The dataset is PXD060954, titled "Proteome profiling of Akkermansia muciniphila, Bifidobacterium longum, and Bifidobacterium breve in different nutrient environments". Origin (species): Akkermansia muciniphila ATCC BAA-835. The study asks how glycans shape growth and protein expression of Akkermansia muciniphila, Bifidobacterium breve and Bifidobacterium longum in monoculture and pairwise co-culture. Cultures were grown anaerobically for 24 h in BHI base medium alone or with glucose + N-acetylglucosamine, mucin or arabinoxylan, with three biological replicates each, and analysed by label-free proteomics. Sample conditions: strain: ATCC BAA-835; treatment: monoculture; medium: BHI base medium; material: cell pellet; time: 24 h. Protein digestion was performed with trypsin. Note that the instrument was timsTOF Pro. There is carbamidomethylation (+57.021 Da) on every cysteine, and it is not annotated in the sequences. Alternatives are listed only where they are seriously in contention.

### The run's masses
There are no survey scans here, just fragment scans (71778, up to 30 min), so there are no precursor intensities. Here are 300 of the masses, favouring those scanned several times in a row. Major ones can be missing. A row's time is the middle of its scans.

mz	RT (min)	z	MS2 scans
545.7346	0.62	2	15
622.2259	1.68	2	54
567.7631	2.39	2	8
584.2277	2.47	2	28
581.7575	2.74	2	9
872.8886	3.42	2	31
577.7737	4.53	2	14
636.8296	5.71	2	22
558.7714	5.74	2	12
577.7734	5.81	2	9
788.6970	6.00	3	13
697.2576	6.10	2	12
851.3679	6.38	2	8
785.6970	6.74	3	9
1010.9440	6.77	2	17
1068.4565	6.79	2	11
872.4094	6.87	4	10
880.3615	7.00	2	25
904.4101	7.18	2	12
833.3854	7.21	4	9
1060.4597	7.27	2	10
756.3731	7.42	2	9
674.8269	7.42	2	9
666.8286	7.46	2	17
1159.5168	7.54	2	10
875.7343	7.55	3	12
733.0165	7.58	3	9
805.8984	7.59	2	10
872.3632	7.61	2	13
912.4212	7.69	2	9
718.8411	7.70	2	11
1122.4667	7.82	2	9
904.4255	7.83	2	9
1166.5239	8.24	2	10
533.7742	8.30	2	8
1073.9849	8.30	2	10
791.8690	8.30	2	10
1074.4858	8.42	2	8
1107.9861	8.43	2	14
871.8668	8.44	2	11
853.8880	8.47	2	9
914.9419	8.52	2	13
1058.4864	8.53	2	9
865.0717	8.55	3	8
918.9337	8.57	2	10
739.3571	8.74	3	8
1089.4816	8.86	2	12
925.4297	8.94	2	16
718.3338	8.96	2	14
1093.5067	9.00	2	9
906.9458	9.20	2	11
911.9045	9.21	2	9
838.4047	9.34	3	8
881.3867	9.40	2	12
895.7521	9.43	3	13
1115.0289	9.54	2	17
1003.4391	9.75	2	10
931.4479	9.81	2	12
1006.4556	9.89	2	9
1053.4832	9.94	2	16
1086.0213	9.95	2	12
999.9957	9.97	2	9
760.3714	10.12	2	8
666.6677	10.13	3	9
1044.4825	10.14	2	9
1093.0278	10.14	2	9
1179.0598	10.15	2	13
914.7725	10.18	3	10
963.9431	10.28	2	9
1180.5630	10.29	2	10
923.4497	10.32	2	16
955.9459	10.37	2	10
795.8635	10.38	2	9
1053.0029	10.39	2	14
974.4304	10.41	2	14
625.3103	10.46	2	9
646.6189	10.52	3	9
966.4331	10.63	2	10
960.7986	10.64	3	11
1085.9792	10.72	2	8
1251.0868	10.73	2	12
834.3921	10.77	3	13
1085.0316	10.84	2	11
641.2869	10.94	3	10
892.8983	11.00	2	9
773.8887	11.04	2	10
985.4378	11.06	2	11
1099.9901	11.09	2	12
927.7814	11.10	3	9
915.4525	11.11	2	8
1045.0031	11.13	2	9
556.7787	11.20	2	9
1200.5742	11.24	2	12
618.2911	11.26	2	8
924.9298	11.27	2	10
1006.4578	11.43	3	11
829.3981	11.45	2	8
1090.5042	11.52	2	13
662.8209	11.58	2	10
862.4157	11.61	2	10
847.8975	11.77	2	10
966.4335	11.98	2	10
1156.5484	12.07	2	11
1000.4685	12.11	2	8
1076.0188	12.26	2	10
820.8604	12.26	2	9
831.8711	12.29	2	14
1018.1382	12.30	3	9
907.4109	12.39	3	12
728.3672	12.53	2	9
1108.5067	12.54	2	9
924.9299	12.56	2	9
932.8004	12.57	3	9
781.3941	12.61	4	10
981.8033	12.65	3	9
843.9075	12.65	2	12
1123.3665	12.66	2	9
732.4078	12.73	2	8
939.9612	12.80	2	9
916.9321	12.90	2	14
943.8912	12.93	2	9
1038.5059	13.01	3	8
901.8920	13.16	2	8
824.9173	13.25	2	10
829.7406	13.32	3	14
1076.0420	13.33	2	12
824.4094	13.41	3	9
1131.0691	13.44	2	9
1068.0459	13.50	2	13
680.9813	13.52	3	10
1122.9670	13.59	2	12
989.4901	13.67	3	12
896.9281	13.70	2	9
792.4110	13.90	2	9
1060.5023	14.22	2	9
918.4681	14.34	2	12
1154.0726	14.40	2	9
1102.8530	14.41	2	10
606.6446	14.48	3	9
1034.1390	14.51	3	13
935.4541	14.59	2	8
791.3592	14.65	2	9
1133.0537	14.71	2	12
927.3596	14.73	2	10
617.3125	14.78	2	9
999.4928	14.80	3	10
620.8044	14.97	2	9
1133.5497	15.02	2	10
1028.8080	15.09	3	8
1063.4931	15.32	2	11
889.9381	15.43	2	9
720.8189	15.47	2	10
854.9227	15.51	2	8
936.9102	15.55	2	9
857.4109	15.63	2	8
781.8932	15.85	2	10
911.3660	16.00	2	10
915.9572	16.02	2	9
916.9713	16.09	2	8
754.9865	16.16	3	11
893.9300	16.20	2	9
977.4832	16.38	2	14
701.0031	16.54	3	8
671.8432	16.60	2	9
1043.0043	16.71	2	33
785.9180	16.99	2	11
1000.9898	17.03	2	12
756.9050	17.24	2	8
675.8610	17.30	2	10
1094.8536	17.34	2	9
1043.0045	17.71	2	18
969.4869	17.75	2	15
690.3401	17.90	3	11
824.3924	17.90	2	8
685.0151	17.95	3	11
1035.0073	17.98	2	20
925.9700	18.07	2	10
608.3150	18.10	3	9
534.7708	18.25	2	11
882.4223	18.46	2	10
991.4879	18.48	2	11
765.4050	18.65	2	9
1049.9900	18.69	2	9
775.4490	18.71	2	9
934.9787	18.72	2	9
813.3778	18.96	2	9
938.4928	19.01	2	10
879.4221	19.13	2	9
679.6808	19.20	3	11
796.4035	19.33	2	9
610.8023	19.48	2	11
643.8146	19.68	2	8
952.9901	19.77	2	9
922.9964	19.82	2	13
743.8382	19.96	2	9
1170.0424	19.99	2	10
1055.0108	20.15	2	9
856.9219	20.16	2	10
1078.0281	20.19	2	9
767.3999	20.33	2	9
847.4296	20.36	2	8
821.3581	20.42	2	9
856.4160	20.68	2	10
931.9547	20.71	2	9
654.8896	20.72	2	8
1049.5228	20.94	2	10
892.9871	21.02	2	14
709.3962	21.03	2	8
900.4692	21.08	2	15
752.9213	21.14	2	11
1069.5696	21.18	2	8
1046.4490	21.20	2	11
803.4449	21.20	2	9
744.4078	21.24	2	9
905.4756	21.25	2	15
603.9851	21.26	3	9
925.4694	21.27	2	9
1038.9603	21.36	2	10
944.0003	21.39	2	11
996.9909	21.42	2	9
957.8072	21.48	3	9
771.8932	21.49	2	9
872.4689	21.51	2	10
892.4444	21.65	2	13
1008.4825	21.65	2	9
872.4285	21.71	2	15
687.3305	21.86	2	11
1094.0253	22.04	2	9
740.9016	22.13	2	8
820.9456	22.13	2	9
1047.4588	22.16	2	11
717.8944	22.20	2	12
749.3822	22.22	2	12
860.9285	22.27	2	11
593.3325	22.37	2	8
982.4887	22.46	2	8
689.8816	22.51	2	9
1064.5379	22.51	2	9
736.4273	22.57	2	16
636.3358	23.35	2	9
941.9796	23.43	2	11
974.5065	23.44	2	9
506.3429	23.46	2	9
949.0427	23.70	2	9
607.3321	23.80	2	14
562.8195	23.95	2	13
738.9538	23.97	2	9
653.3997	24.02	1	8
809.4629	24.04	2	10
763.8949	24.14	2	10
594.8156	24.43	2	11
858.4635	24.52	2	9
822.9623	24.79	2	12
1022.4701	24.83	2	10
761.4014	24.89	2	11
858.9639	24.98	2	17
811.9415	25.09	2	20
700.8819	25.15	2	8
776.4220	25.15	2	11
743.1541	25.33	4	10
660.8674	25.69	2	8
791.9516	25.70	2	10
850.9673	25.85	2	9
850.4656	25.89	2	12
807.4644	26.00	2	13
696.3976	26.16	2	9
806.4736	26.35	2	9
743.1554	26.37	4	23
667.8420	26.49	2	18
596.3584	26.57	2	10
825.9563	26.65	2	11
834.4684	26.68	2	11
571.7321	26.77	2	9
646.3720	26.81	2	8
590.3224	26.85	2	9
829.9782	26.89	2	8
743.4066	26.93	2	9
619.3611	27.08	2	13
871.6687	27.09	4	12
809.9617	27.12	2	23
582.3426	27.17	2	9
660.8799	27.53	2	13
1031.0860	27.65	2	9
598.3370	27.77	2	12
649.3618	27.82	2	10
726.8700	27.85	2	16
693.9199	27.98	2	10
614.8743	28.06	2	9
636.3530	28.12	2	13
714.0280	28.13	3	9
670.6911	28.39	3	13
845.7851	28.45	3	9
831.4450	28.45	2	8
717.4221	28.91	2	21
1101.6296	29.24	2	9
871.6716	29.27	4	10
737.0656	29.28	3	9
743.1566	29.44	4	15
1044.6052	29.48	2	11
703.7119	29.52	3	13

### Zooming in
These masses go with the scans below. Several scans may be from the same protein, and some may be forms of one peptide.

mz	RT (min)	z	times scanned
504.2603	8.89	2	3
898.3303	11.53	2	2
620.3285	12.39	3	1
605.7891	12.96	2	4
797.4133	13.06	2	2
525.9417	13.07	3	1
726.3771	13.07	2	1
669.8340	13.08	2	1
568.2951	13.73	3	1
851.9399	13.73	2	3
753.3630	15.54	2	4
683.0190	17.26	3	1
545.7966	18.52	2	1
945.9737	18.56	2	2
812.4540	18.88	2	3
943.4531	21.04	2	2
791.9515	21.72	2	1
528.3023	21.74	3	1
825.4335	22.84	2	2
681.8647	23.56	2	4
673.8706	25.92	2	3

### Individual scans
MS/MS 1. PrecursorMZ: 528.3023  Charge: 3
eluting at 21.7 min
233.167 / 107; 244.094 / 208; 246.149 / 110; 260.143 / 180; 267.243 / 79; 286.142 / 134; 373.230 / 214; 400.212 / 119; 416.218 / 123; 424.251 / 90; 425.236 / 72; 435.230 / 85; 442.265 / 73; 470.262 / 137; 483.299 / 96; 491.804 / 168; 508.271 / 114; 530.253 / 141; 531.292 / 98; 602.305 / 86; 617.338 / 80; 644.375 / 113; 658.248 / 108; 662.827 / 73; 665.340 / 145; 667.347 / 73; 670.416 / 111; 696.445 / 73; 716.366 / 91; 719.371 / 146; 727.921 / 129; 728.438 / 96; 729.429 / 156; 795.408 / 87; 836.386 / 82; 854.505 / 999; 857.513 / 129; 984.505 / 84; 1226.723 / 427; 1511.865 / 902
Likeliest peptide: AGDLLMKPLLENLR
ID confidence: 99%
Source protein: ROK family protein (Amuc_1094, B2UR35)
Fragment ions: 531.292 y4 | 644.375 y5 | 854.505 y7 | 491.804 y8++ | 1226.723 y10 | 670.416 y11++ | 727.921 y12++ | 1511.865 y13 | 244.094 b3 | 470.262 b5 | 483.299 y8-NH3++ | 442.265 a5 | 260.143 internal MK | 286.142 internal GDL | 373.230 internal LMK

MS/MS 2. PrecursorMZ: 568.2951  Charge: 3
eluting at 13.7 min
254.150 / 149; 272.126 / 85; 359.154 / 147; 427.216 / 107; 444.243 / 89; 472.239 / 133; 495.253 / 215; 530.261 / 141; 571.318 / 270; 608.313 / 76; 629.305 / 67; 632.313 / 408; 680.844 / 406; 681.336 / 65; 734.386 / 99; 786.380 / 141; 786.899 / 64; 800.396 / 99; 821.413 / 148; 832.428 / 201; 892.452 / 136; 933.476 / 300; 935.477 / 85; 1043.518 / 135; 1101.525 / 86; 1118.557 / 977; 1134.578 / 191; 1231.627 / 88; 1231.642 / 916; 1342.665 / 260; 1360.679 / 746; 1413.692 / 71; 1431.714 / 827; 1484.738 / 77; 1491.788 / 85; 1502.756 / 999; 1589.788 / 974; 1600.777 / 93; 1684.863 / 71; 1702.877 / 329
Likeliest peptide: LSAAELGQTSIHYQGK
ID confidence: 99%
Source protein: ROK family protein (Amuc_1094, B2UR35)
Fragment ions: 495.253 y4 | 632.313 y5 | 832.428 y7 | 933.476 y8 | 1118.557 y10 | 1231.642 y11 | 1360.679 y12 | 680.844 y12++ | 1431.714 y13 | 1502.756 y14 | 1589.788 y15 | 472.239 b5 | 1043.518 y9-H2O | 1101.525 y10-NH3 | 1342.665 y12-H2O | 1484.738 y14-H2O | 254.150 b3-H2O | 444.243 a5 | 1702.877 prec | 359.154 internal SAAE

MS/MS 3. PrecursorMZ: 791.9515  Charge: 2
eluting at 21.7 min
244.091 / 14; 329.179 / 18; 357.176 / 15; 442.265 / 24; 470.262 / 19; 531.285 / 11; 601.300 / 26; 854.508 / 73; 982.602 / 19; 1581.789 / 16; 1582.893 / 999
Same neutral mass as scan 1, at another charge and at about the same time. The peaks in common include scan 1's b3, b5, y4 and y7.
Likeliest peptide: AGDLLMKPLLENLR
ID confidence: 90%
Source protein: ROK family protein (Amuc_1094, B2UR35)
Fragment ions: 531.285 y4 | 854.508 y7 | 982.602 y8 | 244.091 b3 | 357.176 b4 | 470.262 b5 | 601.300 b6 | 329.179 a4 | 442.265 a5 | 1582.893 prec

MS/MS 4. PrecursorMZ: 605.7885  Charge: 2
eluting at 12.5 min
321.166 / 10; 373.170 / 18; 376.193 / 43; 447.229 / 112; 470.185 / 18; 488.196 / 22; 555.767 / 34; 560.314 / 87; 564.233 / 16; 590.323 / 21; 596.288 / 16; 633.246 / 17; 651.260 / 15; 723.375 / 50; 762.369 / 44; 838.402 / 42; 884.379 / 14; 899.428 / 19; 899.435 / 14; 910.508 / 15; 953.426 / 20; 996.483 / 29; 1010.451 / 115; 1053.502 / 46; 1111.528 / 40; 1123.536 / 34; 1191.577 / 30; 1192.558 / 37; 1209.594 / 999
Likeliest peptide: SLGDDYIASGGR
ID confidence: 99%
Source protein: Sulfate transporter/antisigma-factor antagonist STAS (Amuc_1122, B2UR63)
Fragment ions: 376.193 y4 | 447.229 y5 | 560.314 y6 | 723.375 y7 | 838.402 y8 | 953.426 y9 | 1010.451 y10 | 1123.536 y11 | 373.170 b4 | 488.196 b5 | 651.260 b6 | 470.185 b5-H2O | 633.246 b6-H2O

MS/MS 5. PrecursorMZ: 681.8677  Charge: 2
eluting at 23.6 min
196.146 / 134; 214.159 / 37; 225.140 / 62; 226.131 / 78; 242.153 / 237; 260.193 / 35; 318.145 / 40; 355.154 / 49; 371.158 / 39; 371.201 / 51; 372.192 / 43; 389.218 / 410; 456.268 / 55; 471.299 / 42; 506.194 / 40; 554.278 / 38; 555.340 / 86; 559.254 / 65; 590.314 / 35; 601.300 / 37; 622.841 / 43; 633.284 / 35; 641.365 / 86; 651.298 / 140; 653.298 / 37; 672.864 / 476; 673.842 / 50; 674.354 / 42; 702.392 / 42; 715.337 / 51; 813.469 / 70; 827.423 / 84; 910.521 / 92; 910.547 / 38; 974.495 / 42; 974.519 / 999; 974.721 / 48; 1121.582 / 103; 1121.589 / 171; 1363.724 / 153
Likeliest peptide: QLFPLLM[+15.9949]EDLK
ID confidence: 90%
Source protein: ROK family protein (Amuc_1094, B2UR35)
Fragment ions: 260.193 y2 | 651.298 y5 | 974.519 y8 | 1121.589 y9 | 242.153 b2 | 389.218 b3 | 633.284 y5-H2O | 813.469 y7-CH4SO | 910.521 y8-CH4SO | 371.201 b3-H2O | 372.192 b3-NH3 | 672.864 prec-H2O++ | 471.299 internal LFPL

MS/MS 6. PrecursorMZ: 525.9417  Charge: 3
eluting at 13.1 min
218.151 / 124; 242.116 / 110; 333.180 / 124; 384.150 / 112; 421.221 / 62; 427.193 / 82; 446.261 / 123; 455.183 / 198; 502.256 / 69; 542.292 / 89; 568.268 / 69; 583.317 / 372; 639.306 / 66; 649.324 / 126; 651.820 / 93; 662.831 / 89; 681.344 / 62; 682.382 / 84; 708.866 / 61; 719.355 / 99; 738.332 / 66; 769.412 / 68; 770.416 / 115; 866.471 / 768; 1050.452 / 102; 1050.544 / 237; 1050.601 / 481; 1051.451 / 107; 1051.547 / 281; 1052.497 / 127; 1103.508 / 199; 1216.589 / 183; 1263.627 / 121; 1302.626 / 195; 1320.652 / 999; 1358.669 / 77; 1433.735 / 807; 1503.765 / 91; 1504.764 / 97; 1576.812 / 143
Likeliest peptide: AALGT[-18.0106]ENAPSVHLDAK
ID confidence: 65%
Also possible: AALGTE[-18.0106]NAPSVHLDAK (confidence 25%)
Source protein: Sulfate transporter/antisigma-factor antagonist STAS (Amuc_1122, B2UR63)
Fragment ions for the first candidate: 218.151 y2 | 333.180 y3 | 446.261 y4 | 583.317 y5 | 682.382 y6 | 769.412 y7 | 866.471 y8 | 1051.547 y10 | 1263.627 y12 | 1320.652 y13 | 1433.735 y14 | 1504.764 y15 | 639.306 b7 | 1358.669 b14 | 1302.626 y13-H2O | 651.820 y13-H2O++ | 708.866 y14-NH3++ | 384.150 internal GT[-18.0106]EN | 421.221 internal PSVH | 649.324 internal PSVHLD

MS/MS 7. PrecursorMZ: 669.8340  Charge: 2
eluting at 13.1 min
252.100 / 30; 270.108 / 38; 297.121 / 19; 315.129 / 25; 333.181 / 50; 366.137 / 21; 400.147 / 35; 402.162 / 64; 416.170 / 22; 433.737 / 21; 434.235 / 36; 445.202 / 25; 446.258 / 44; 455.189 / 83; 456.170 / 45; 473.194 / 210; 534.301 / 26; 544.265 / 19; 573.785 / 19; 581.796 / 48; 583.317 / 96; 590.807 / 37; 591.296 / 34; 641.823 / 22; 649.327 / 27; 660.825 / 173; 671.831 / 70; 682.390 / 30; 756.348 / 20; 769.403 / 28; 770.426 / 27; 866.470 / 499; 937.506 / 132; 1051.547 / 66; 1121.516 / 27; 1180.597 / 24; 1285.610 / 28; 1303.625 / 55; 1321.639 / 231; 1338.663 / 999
Likeliest peptide: GTENAPSVHLDAK
ID confidence: 99%
Source protein: Sulfate transporter/antisigma-factor antagonist STAS (Amuc_1122, B2UR63)
Fragment ions: 446.258 y4 | 583.317 y5 | 682.390 y6 | 866.470 y8 | 433.737 y8++ | 937.506 y9 | 1051.547 y10 | 1180.597 y11 | 402.162 b4 | 473.194 b5 | 756.348 b8 | 1121.516 b11 | 581.796 y11-H2O++ | 270.108 b3-H2O | 455.189 b5-H2O | 456.170 b5-NH3 | 445.202 a5 | 660.825 prec-H2O++ | 1338.663 prec | 297.121 internal ENA-H2O | 315.129 internal ENA | 534.301 internal PSVHL | 649.327 internal PSVHLD

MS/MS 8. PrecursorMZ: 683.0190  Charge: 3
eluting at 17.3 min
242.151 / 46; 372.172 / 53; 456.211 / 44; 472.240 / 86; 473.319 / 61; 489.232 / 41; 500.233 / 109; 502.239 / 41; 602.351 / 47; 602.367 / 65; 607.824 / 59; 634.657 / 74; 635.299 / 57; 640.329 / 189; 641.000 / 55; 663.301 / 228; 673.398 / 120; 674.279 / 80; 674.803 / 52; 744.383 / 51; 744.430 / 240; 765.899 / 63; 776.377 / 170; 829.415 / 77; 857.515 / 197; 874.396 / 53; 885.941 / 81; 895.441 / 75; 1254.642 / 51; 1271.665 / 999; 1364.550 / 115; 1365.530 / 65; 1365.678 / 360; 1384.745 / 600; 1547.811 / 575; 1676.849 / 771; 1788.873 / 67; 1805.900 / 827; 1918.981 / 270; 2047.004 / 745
Likeliest peptide: GAIEEYIGNNELAAEAVKR
ID confidence: 99%
Source protein: ROK family protein (Amuc_1094, B2UR35)
Fragment ions: 473.319 y4 | 602.367 y5 | 673.398 y6 | 744.430 y7 | 857.515 y8 | 607.824 y11++ | 1271.665 y12 | 1384.745 y13 | 1547.811 y14 | 1676.849 y15 | 1805.900 y16 | 1918.981 y17 | 640.329 y17+++ | 242.151 b3 | 500.233 b5 | 663.301 b6 | 776.377 b7 | 1254.642 y12-NH3 | 765.899 y14-NH3++ | 1788.873 y16-NH3 | 472.240 a5 | 635.299 a6

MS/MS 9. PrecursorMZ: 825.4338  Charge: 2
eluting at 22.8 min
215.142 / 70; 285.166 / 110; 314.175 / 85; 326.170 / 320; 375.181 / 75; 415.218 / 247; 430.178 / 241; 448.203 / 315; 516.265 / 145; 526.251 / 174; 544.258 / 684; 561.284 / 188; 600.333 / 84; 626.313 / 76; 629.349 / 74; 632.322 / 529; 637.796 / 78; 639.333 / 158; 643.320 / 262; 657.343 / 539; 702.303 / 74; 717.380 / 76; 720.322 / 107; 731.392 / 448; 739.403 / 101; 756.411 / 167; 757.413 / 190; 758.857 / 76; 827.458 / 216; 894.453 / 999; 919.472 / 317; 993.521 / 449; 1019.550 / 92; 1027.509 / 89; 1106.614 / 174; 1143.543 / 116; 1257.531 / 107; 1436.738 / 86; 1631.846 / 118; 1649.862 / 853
Likeliest peptide: ITEAELVYVALGEDK
ID confidence: 99%
Source protein: Thioesterase superfamily protein (Amuc_0775, B2UQ75)
Fragment ions: 448.203 y4 | 561.284 y5 | 632.322 y6 | 731.392 y7 | 894.453 y8 | 993.521 y9 | 1106.614 y10 | 415.218 b4 | 544.258 b5 | 657.343 b6 | 756.411 b7 | 919.472 b8 | 326.170 b3-H2O | 526.251 b5-H2O | 639.333 b6-H2O | 516.265 a5 | 629.349 a6 | 1649.862 prec

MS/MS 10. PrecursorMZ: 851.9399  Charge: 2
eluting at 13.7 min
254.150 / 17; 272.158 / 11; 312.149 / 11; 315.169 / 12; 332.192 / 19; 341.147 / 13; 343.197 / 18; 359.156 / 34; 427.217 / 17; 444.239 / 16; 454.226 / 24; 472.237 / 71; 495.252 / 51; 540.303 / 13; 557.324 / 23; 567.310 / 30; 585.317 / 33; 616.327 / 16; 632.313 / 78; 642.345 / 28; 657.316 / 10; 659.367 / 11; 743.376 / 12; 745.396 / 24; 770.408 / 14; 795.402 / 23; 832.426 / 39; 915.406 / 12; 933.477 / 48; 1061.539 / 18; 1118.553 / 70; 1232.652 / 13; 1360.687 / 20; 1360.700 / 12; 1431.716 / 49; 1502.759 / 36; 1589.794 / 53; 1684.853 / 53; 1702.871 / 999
Same neutral mass as scan 2, at another charge and at about the same time. Recurring here: that scan's y5, y7, y8, y10, y12, y13, y14 and y15.
Likeliest peptide: LSAAELGQTSIHYQGK
ID confidence: 99%
Source protein: ROK family protein (Amuc_1094, B2UR35)
Fragment ions: 332.192 y3 | 495.252 y4 | 632.313 y5 | 745.396 y6 | 832.426 y7 | 933.477 y8 | 1061.539 y9 | 1118.553 y10 | 616.327 y11++ | 1360.687 y12 | 1431.716 y13 | 1502.759 y14 | 1589.794 y15 | 795.402 y15++ | 272.158 b3 | 343.197 b4 | 472.237 b5 | 585.317 b6 | 642.345 b7 | 770.408 b8 | 315.169 y3-NH3 | 743.376 y14-NH3++ | 254.150 b3-H2O | 454.226 b5-H2O | 567.310 b6-H2O | 557.324 a6 | 1702.871 prec | 359.156 internal SAAE

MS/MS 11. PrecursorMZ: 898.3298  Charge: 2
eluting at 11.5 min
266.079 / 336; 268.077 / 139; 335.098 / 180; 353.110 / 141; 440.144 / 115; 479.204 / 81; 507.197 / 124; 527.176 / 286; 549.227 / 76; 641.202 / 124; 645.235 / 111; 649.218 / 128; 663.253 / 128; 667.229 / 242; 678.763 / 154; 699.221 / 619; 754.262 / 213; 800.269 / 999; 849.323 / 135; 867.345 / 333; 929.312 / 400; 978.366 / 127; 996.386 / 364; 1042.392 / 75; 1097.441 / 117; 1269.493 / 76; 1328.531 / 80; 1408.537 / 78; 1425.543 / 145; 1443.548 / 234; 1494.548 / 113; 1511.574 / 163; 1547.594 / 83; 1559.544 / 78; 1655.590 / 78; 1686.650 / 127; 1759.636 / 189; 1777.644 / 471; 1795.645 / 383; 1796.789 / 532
Likeliest peptide: FAQCCSLETGDSSSCS
ID confidence: 99%
Source protein: Thioesterase superfamily protein (Amuc_0775, B2UQ75)
Fragment ions: 266.079 y2 | 353.110 y3 | 440.144 y4 | 527.176 y5 | 699.221 y7 | 800.269 y8 | 929.312 y9 | 1042.392 y10 | 507.197 b4 | 667.229 b5 | 754.262 b6 | 867.345 b7 | 996.386 b8 | 1097.441 b9 | 1269.493 b11 | 1443.548 b13 | 335.098 y3-H2O | 1559.544 y14-H2O | 649.218 b5-H2O | 849.323 b7-H2O | 978.366 b8-H2O | 1425.543 b13-H2O | 479.204 a4 | 1795.645 prec

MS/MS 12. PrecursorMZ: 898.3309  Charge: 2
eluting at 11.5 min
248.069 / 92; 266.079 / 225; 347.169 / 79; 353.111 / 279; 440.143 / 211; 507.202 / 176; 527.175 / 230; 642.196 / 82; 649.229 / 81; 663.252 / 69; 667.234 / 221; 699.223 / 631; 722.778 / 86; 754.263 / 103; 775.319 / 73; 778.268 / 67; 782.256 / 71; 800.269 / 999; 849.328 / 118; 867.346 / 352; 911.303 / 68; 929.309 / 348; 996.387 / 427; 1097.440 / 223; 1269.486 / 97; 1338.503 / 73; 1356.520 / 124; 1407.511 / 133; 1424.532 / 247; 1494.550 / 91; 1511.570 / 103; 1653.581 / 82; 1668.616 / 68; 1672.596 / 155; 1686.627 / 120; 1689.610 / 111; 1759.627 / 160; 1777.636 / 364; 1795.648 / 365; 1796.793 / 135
The same precursor as scan 11 and at about the same time. The peaks in common include that scan's b11, y2, y3, y4, y5, y7, y8 and y9.
Likeliest peptide: FAQCCSLETGDSSSCS
ID confidence: 99%
Source protein: Thioesterase superfamily protein (Amuc_0775, B2UQ75)
Fragment ions: 266.079 y2 | 353.111 y3 | 440.143 y4 | 527.175 y5 | 642.196 y6 | 699.223 y7 | 800.269 y8 | 929.309 y9 | 347.169 b3 | 507.202 b4 | 667.234 b5 | 754.263 b6 | 867.346 b7 | 996.387 b8 | 1097.440 b9 | 1269.486 b11 | 1356.520 b12 | 248.069 y2-H2O | 782.256 y8-H2O | 911.303 y9-H2O | 849.328 b7-H2O | 1338.503 b12-H2O | 1672.596 b15-H2O | 1795.648 prec

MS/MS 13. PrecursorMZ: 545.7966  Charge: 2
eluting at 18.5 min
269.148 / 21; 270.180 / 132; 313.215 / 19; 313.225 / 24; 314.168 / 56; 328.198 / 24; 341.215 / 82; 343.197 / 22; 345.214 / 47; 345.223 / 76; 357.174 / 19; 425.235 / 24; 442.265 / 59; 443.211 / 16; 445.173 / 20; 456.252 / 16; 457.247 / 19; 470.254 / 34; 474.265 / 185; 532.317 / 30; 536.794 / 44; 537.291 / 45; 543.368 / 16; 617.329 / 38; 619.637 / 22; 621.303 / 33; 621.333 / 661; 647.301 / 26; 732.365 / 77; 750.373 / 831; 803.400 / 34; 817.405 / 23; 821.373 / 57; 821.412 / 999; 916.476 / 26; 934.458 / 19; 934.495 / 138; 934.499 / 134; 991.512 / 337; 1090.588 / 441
Likeliest peptide: VGLAEFEGIR
ID confidence: 99%
Source protein: Uncharacterized protein (Amuc_0564, B2UPC4)
Fragment ions: 345.223 y3 | 474.265 y4 | 621.333 y5 | 750.373 y6 | 821.412 y7 | 934.499 y8 | 991.512 y9 | 270.180 b3 | 341.215 b4 | 470.254 b5 | 617.329 b6 | 803.400 b8 | 916.476 b9 | 328.198 y3-NH3 | 456.252 y4-H2O | 457.247 y4-NH3 | 732.365 y6-H2O | 442.265 a5 | 536.794 prec-H2O++ | 537.291 prec-NH3++ | 1090.588 prec | 314.168 internal LAE

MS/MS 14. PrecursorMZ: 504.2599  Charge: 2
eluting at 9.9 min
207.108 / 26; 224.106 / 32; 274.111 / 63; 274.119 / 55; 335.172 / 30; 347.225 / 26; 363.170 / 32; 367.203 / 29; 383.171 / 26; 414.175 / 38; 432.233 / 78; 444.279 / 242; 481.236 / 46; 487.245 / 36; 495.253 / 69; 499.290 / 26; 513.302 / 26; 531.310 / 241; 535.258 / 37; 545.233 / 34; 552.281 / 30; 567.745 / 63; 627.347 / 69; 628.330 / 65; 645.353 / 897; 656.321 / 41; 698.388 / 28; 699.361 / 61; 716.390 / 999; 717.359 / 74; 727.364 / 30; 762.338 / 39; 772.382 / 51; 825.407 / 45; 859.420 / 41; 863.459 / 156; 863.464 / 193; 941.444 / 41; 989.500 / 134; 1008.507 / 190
Likeliest peptide: GSFANSPTVK
ID confidence: 99%
Source protein: Sulfate transporter/antisigma-factor antagonist STAS (Amuc_1122, B2UR63)
Fragment ions: 347.225 y3 | 444.279 y4 | 531.310 y5 | 645.353 y6 | 716.390 y7 | 863.464 y8 | 432.233 y8++ | 762.338 b8 | 513.302 y5-H2O | 627.347 y6-H2O | 628.330 y6-NH3 | 699.361 y7-NH3 | 274.119 b3-H2O | 495.253 prec-H2O++

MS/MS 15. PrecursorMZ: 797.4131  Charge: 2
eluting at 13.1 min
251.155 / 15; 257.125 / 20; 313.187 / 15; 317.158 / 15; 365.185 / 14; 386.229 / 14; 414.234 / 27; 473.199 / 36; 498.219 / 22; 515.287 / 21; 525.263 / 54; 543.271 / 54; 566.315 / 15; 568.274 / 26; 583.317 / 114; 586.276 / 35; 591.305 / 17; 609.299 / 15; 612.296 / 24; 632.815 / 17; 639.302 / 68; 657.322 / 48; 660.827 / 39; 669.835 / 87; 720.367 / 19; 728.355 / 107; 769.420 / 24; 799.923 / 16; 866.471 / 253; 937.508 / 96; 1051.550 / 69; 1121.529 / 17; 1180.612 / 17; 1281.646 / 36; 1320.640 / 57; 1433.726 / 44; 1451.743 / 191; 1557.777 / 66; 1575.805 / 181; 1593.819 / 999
Relative to scan 7, this peptide measures about 255.16 Da heavier. Recurring here: that scan's y5, y8, y9 and y10. Moved by the same mass: scan 7's b4 to 657.322 (b7 here), b5 to 728.355 (b8 here).
Likeliest peptide: AALGTENAPSVHLDAK
ID confidence: 99%
Source protein: Sulfate transporter/antisigma-factor antagonist STAS (Amuc_1122, B2UR63)
Fragment ions: 583.317 y5 | 769.420 y7 | 866.471 y8 | 937.508 y9 | 1051.550 y10 | 1281.646 y12 | 669.835 y13++ | 1451.743 y14 | 313.187 b4 | 414.234 b5 | 543.271 b6 | 657.322 b7 | 728.355 b8 | 632.815 y12-NH3++ | 1320.640 y13-H2O | 660.827 y13-H2O++ | 1433.726 y14-H2O | 525.263 b6-H2O | 639.302 b7-H2O | 1593.819 prec

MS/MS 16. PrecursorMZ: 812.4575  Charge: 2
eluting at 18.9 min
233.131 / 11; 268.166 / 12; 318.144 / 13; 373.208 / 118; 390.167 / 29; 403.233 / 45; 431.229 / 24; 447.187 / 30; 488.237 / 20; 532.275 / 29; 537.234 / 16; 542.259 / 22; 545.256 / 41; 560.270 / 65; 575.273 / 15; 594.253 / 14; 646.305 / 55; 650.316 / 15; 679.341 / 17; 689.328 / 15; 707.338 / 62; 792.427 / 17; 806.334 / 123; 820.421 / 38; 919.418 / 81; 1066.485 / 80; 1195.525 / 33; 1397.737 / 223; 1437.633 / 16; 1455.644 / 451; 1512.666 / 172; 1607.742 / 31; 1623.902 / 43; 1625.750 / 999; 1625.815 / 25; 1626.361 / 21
Likeliest peptide: LLPIGGSVQIASPSER
ID confidence: 90%
Source protein: Sulfate transporter/antisigma-factor antagonist STAS (Amuc_1122, B2UR63)
Fragment ions: 488.237 y4 | 575.273 y5 | 646.305 y6 | 1397.737 y14 | 1623.902 prec
Further peaks fit a co-eluting peptide: LGPYEFICTGDPEK, 2+, precursor 813.38. Ions: 268.166 b3 | 373.208 y3 | 431.229 b4 | 545.256 y5 | 560.270 b5 | 707.338 b6 | 806.334 y7 | 820.421 b7 | 919.418 y8 | 1066.485 y9 | 1195.525 y10 | 1455.644 y12 | 1512.666 y13

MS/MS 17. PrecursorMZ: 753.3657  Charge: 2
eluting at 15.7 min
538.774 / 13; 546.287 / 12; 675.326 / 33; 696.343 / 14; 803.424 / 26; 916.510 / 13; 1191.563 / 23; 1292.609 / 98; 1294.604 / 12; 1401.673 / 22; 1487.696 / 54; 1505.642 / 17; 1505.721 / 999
Likeliest peptide: NVTDCLKEELER
ID confidence: 99%
Source protein: Sulfate transporter/antisigma-factor antagonist STAS (Amuc_1122, B2UR63)
Fragment ions: 546.287 y4 | 675.326 y5 | 803.424 y6 | 916.510 y7 | 538.774 y8++ | 1191.563 y9 | 1292.609 y10 | 696.343 y11++ | 1505.721 prec

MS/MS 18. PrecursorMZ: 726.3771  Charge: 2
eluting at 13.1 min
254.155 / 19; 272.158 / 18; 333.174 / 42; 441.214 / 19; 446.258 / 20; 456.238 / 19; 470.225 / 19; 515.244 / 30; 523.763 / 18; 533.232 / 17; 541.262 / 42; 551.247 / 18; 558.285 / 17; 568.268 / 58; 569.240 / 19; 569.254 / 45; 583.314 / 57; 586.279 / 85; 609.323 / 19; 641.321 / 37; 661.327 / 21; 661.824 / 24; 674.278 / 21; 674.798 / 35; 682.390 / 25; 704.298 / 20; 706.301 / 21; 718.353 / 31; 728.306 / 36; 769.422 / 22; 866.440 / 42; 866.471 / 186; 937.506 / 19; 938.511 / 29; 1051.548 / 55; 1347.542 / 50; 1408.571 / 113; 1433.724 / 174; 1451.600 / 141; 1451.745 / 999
Compared with scan 7, this peptide measures about 113.09 Da heavier. Shared peaks include that scan's y4, y5, y6, y8, y9 and y10. Shifted by that mass: scan 7's b4 to 515.244 (b5 here), b5 to 586.279 (b6 here).
Likeliest peptide: LGTENAPSVHLDAK
ID confidence: 99%
Source protein: Sulfate transporter/antisigma-factor antagonist STAS (Amuc_1122, B2UR63)
Fragment ions: 333.174 y3 | 446.258 y4 | 583.314 y5 | 682.390 y6 | 769.422 y7 | 866.471 y8 | 937.506 y9 | 1051.548 y10 | 641.321 y12++ | 272.158 b3 | 515.244 b5 | 586.279 b6 | 661.327 y13-NH3++ | 568.268 b6-H2O | 569.254 b6-NH3 | 558.285 a6 | 1451.745 prec | 661.824 y13-NH3++ isotope

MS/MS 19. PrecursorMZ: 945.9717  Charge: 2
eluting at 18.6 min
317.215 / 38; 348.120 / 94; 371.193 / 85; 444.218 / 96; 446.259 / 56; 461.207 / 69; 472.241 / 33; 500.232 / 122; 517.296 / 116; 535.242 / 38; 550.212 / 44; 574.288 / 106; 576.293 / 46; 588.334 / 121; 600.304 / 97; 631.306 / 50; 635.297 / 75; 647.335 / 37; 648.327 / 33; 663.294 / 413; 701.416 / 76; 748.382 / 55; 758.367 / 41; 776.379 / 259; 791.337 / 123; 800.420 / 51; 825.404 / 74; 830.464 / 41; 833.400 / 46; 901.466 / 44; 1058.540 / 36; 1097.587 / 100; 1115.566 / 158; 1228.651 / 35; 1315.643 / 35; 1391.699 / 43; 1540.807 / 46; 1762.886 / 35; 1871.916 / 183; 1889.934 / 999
Compared with scan 8, the neutral mass is about 156.11 Da lighter. Recurring here: scan 8's b5, b6 and b7. Shifted by that mass: scan 8's y4 to 317.215 (y3 here), y5 to 446.259 (y4 here), y6 to 517.296 (y5 here), y7 to 588.334 (y6 here), y8 to 701.416 (y7 here).
Likeliest peptide: GAIEEYIGNNELAAEAVK
ID confidence: 99%
Source protein: ROK family protein (Amuc_1094, B2UR35)
Fragment ions: 317.215 y3 | 446.259 y4 | 517.296 y5 | 588.334 y6 | 701.416 y7 | 830.464 y8 | 1058.540 y10 | 1115.566 y11 | 1228.651 y12 | 1391.699 y13 | 825.404 y15++ | 1762.886 y16 | 371.193 b4 | 500.232 b5 | 663.294 b6 | 776.379 b7 | 833.400 b8 | 758.367 b7-H2O | 472.241 a5 | 635.297 a6 | 748.382 a7
Further peaks fit a co-eluting peptide: MSELIGCPVTTVGVGPDR, 2+, precursor 944.47. Ions: 348.120 b3 | 444.218 y4 | 461.207 b4 | 574.288 b5 | 600.304 y6 | 631.306 b6 | 791.337 b7 | 800.420 y8 | 901.466 y9 | 1097.587 y11 | 1540.807 y15

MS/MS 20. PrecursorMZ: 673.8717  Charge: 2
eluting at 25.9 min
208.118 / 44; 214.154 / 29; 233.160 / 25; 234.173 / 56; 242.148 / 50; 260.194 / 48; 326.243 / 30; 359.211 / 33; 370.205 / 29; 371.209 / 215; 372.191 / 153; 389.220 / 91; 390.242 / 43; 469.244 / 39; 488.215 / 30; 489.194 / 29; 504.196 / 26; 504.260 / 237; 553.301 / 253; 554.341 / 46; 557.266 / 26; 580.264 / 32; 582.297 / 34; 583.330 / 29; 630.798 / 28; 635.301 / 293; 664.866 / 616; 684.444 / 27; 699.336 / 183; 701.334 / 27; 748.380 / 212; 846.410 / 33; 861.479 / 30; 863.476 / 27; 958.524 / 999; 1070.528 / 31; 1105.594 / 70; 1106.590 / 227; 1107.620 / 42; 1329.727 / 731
Against scan 5, this peptide measures about 15.99 Da lighter. The peaks in common include that scan's b2, b3 and y2. Shifted by that mass: scan 5's y5 to 635.301, y8 to 958.524, y9 to 1105.594.
Likeliest peptide: QLFPLLMEDLK
ID confidence: 99%
Source protein: ROK family protein (Amuc_1094, B2UR35)
Fragment ions: 260.194 y2 | 504.260 y4 | 635.301 y5 | 748.380 y6 | 861.479 y7 | 958.524 y8 | 1105.594 y9 | 553.301 y9++ | 242.148 b2 | 389.220 b3 | 371.209 b3-H2O | 372.191 b3-NH3 | 469.244 b4-NH3 | 1070.528 b9-NH3 | 214.154 a2 | 664.866 prec-H2O++ | 699.336 internal PLLMED

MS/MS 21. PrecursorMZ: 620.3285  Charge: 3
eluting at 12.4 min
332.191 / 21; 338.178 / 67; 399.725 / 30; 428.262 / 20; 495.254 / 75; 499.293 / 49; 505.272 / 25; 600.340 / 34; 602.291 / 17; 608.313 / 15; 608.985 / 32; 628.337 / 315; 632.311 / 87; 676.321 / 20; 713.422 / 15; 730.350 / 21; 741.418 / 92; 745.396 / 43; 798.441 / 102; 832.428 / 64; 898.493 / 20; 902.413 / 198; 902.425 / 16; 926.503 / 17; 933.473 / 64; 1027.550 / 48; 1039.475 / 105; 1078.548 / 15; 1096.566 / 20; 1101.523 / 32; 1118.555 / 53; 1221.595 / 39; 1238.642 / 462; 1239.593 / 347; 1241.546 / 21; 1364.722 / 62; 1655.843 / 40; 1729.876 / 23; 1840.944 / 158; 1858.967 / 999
Against scan 10, the neutral mass is about 156.10 Da heavier. Shared peaks include scan 10's y3, y4, y5, y6, y7, y8 and y10. Moved by the same mass: scan 10's b3 to 428.262 (b4 here), b4 to 499.293 (b5 here), b5 to 628.337 (b6 here), b6 to 741.418 (b7 here), b7 to 798.441 (b8 here).
Likeliest peptide: RLSAAELGQTSIHYQGK
ID confidence: 99%
Source protein: ROK family protein (Amuc_1094, B2UR35)
Fragment ions: 332.191 y3 | 495.254 y4 | 632.311 y5 | 745.396 y6 | 832.428 y7 | 933.473 y8 | 1118.555 y10 | 428.262 b4 | 499.293 b5 | 628.337 b6 | 741.418 b7 | 798.441 b8 | 399.725 b8++ | 926.503 b9 | 1027.550 b10 | 1364.722 b13 | 1655.843 b15 | 1101.523 y10-NH3 | 505.272 b10-H2O++ | 1096.566 b11-H2O | 600.340 a6 | 713.422 a7 | 1858.967 prec | 338.178 internal SIH

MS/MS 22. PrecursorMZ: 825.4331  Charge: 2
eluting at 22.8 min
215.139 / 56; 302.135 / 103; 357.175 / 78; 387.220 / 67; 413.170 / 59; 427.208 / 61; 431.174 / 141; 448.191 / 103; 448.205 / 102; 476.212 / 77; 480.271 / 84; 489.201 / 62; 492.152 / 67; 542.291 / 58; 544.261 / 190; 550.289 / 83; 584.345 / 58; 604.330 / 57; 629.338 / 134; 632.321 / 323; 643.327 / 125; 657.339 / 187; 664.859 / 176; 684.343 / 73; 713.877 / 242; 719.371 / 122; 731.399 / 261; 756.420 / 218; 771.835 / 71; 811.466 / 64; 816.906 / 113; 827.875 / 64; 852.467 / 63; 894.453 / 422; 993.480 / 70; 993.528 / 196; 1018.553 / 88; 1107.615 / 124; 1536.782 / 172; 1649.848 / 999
Same precursor as scan 9 and at about the same time. Shared peaks include that scan's b5, b6, b7, y4, y6, y7, y8 and y9.
Likeliest peptide: ITEAELVYVALGEDK
ID confidence: 99%
Source protein: Thioesterase superfamily protein (Amuc_0775, B2UQ75)
Fragment ions: 448.205 y4 | 632.321 y6 | 731.399 y7 | 894.453 y8 | 993.528 y9 | 1536.782 y14 | 215.139 b2 | 544.261 b5 | 657.339 b6 | 756.420 b7 | 1018.553 b9 | 431.174 y4-NH3 | 816.906 prec-NH3++ | 302.135 internal TEA

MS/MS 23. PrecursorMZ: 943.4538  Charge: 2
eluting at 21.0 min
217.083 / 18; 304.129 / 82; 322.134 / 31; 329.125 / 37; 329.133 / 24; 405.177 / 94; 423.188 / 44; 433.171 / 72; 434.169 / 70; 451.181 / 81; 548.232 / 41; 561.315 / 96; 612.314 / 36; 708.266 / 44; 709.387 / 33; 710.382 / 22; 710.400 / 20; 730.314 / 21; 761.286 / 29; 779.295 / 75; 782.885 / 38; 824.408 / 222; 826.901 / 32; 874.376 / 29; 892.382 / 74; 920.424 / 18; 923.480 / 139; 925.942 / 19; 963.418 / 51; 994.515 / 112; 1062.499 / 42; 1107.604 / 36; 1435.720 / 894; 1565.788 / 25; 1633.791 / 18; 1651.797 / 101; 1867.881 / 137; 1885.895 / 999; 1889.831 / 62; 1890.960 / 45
Likeliest peptide: SFSEPCALAVDFGGTSIK
ID confidence: 99%
Source protein: ROK family protein (Amuc_1094, B2UR35)
Fragment ions: 709.387 y7 | 824.408 y8 | 923.480 y9 | 994.515 y10 | 1107.604 y11 | 1435.720 y14 | 782.885 y15++ | 1651.797 y16 | 322.134 b3 | 451.181 b4 | 548.232 b5 | 708.266 b6 | 779.295 b7 | 892.382 b8 | 963.418 b9 | 1062.499 b10 | 1633.791 y16-H2O | 304.129 b3-H2O | 433.171 b4-H2O | 761.286 b7-H2O | 874.376 b8-H2O | 423.188 a4 | 1885.895 prec | 217.083 internal SE | 329.125 internal PCA | 612.314 internal PCALAV

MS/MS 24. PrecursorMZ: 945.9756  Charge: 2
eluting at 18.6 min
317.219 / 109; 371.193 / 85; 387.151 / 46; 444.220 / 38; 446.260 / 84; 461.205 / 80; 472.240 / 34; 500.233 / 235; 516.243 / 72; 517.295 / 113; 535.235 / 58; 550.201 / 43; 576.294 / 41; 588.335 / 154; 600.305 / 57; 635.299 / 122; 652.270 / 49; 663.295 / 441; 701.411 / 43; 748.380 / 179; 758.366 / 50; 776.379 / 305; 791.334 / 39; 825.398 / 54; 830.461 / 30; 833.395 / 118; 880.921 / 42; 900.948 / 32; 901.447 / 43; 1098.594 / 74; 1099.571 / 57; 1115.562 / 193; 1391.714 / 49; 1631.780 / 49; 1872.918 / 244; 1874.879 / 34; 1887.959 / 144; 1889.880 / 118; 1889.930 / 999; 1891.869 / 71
The same precursor as scan 19 and at about the same time. The peaks in common include that scan's y4, y5, y6, y7, y8, y11, y13 and y15++.
Likeliest peptide: GAIEEYIGNNELAAEAVK
ID confidence: 99%
Source protein: ROK family protein (Amuc_1094, B2UR35)
Fragment ions: 317.219 y3 | 446.260 y4 | 517.295 y5 | 588.335 y6 | 701.411 y7 | 830.461 y8 | 1115.562 y11 | 1391.714 y13 | 825.398 y15++ | 371.193 b4 | 500.233 b5 | 663.295 b6 | 776.379 b7 | 833.395 b8 | 1631.780 y15-H2O | 758.366 b7-H2O | 472.240 a5 | 635.299 a6 | 748.380 a7 | 535.235 internal IEEY
Further peaks fit a co-eluting peptide: MSELIGCPVTTVGVGPDR, 2+, precursor 944.47. Ions: 444.220 y4 | 461.205 b4 | 600.305 y6 | 791.334 b7

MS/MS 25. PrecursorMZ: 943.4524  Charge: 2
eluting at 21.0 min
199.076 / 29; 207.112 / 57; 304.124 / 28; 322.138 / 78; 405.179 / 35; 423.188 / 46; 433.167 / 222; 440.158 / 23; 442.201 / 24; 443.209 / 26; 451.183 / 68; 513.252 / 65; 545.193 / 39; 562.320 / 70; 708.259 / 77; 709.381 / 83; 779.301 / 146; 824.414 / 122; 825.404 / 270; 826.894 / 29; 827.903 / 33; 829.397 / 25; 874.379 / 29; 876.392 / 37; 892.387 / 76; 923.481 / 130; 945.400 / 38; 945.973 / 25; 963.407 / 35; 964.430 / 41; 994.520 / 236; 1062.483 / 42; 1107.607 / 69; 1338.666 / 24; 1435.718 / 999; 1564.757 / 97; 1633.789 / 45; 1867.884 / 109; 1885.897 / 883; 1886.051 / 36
The same precursor as scan 23 and at about the same time. The peaks in common include that scan's b9, b10, y7, y8, y9, y10, y11 and y14.
Likeliest peptide: SFSEPCALAVDFGGTSIK
ID confidence: 99%
Source protein: ROK family protein (Amuc_1094, B2UR35)
Fragment ions: 562.320 y6 | 709.381 y7 | 824.414 y8 | 923.481 y9 | 994.520 y10 | 1107.607 y11 | 1338.666 y13 | 1435.718 y14 | 1564.757 y15 | 322.138 b3 | 451.183 b4 | 708.259 b6 | 779.301 b7 | 892.387 b8 | 963.407 b9 | 1062.483 b10 | 1633.789 y16-H2O | 304.124 b3-H2O | 433.167 b4-H2O | 874.379 b8-H2O | 945.400 b9-H2O | 207.112 a2 | 423.188 a4 | 1885.897 prec

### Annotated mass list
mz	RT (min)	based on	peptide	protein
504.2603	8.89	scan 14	GSFANSPTVK	Sulfate transporter/antisigma-factor antagonist STAS (B2UR63)
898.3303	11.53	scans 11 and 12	FAQCCSLETGDSSSCS	Thioesterase superfamily protein (B2UQ75)
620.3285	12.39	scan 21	RLSAAELGQTSIHYQGK	ROK family protein (B2UR35)
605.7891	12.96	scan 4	SLGDDYIASGGR	Sulfate transporter/antisigma-factor antagonist STAS (B2UR63)
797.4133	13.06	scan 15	AALGTENAPSVHLDAK	Sulfate transporter/antisigma-factor antagonist STAS (B2UR63)
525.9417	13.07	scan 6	AALGT[-18.0106]ENAPSVHLDAK (site uncertain)	Sulfate transporter/antisigma-factor antagonist STAS (B2UR63)
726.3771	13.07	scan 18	LGTENAPSVHLDAK	Sulfate transporter/antisigma-factor antagonist STAS (B2UR63)
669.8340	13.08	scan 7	GTENAPSVHLDAK	Sulfate transporter/antisigma-factor antagonist STAS (B2UR63)
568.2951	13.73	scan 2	LSAAELGQTSIHYQGK	ROK family protein (B2UR35)
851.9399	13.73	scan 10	LSAAELGQTSIHYQGK	ROK family protein (B2UR35)
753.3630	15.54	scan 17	NVTDCLKEELER	Sulfate transporter/antisigma-factor antagonist STAS (B2UR63)
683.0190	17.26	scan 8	GAIEEYIGNNELAAEAVKR	ROK family protein (B2UR35)
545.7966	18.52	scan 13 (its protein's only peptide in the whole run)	VGLAEFEGIR	Uncharacterized protein (B2UPC4) (rests on one peptide)
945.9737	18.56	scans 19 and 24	GAIEEYIGNNELAAEAVK	ROK family protein (B2UR35)
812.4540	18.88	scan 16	LLPIGGSVQIASPSER	Sulfate transporter/antisigma-factor antagonist STAS (B2UR63)
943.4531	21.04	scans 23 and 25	SFSEPCALAVDFGGTSIK	ROK family protein (B2UR35)
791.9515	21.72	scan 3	AGDLLMKPLLENLR	ROK family protein (B2UR35)
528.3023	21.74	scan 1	AGDLLMKPLLENLR	ROK family protein (B2UR35)
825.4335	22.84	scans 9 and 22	ITEAELVYVALGEDK	Thioesterase superfamily protein (B2UQ75)
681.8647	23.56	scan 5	QLFPLLM[+15.9949]EDLK	ROK family protein (B2UR35)
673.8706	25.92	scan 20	QLFPLLMEDLK	ROK family protein (B2UR35)

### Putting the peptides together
- Scans 1, 2, 3, 5, 8, 10, 19, 20, 21, 23, 24 and 25: 7 peptides of ROK family protein (Amuc_1094, B2UR35). These scans cover residues 2-19, 158-174, 182-200, 265-278 and 280-290 of its 332 residues.
- Scans 4, 6, 7, 14, 15, 16, 17 and 18: 7 peptides of Sulfate transporter/antisigma-factor antagonist STAS (Amuc_1122, B2UR63). These scans cover residues 24-45, 72-87, 119-134 and 160-171 of its 175 residues.
- Scans 9, 11, 12 and 22: 2 peptides of Thioesterase superfamily protein (Amuc_0775, B2UQ75). These scans cover residues 114-128 and 140-155 of its 155 residues.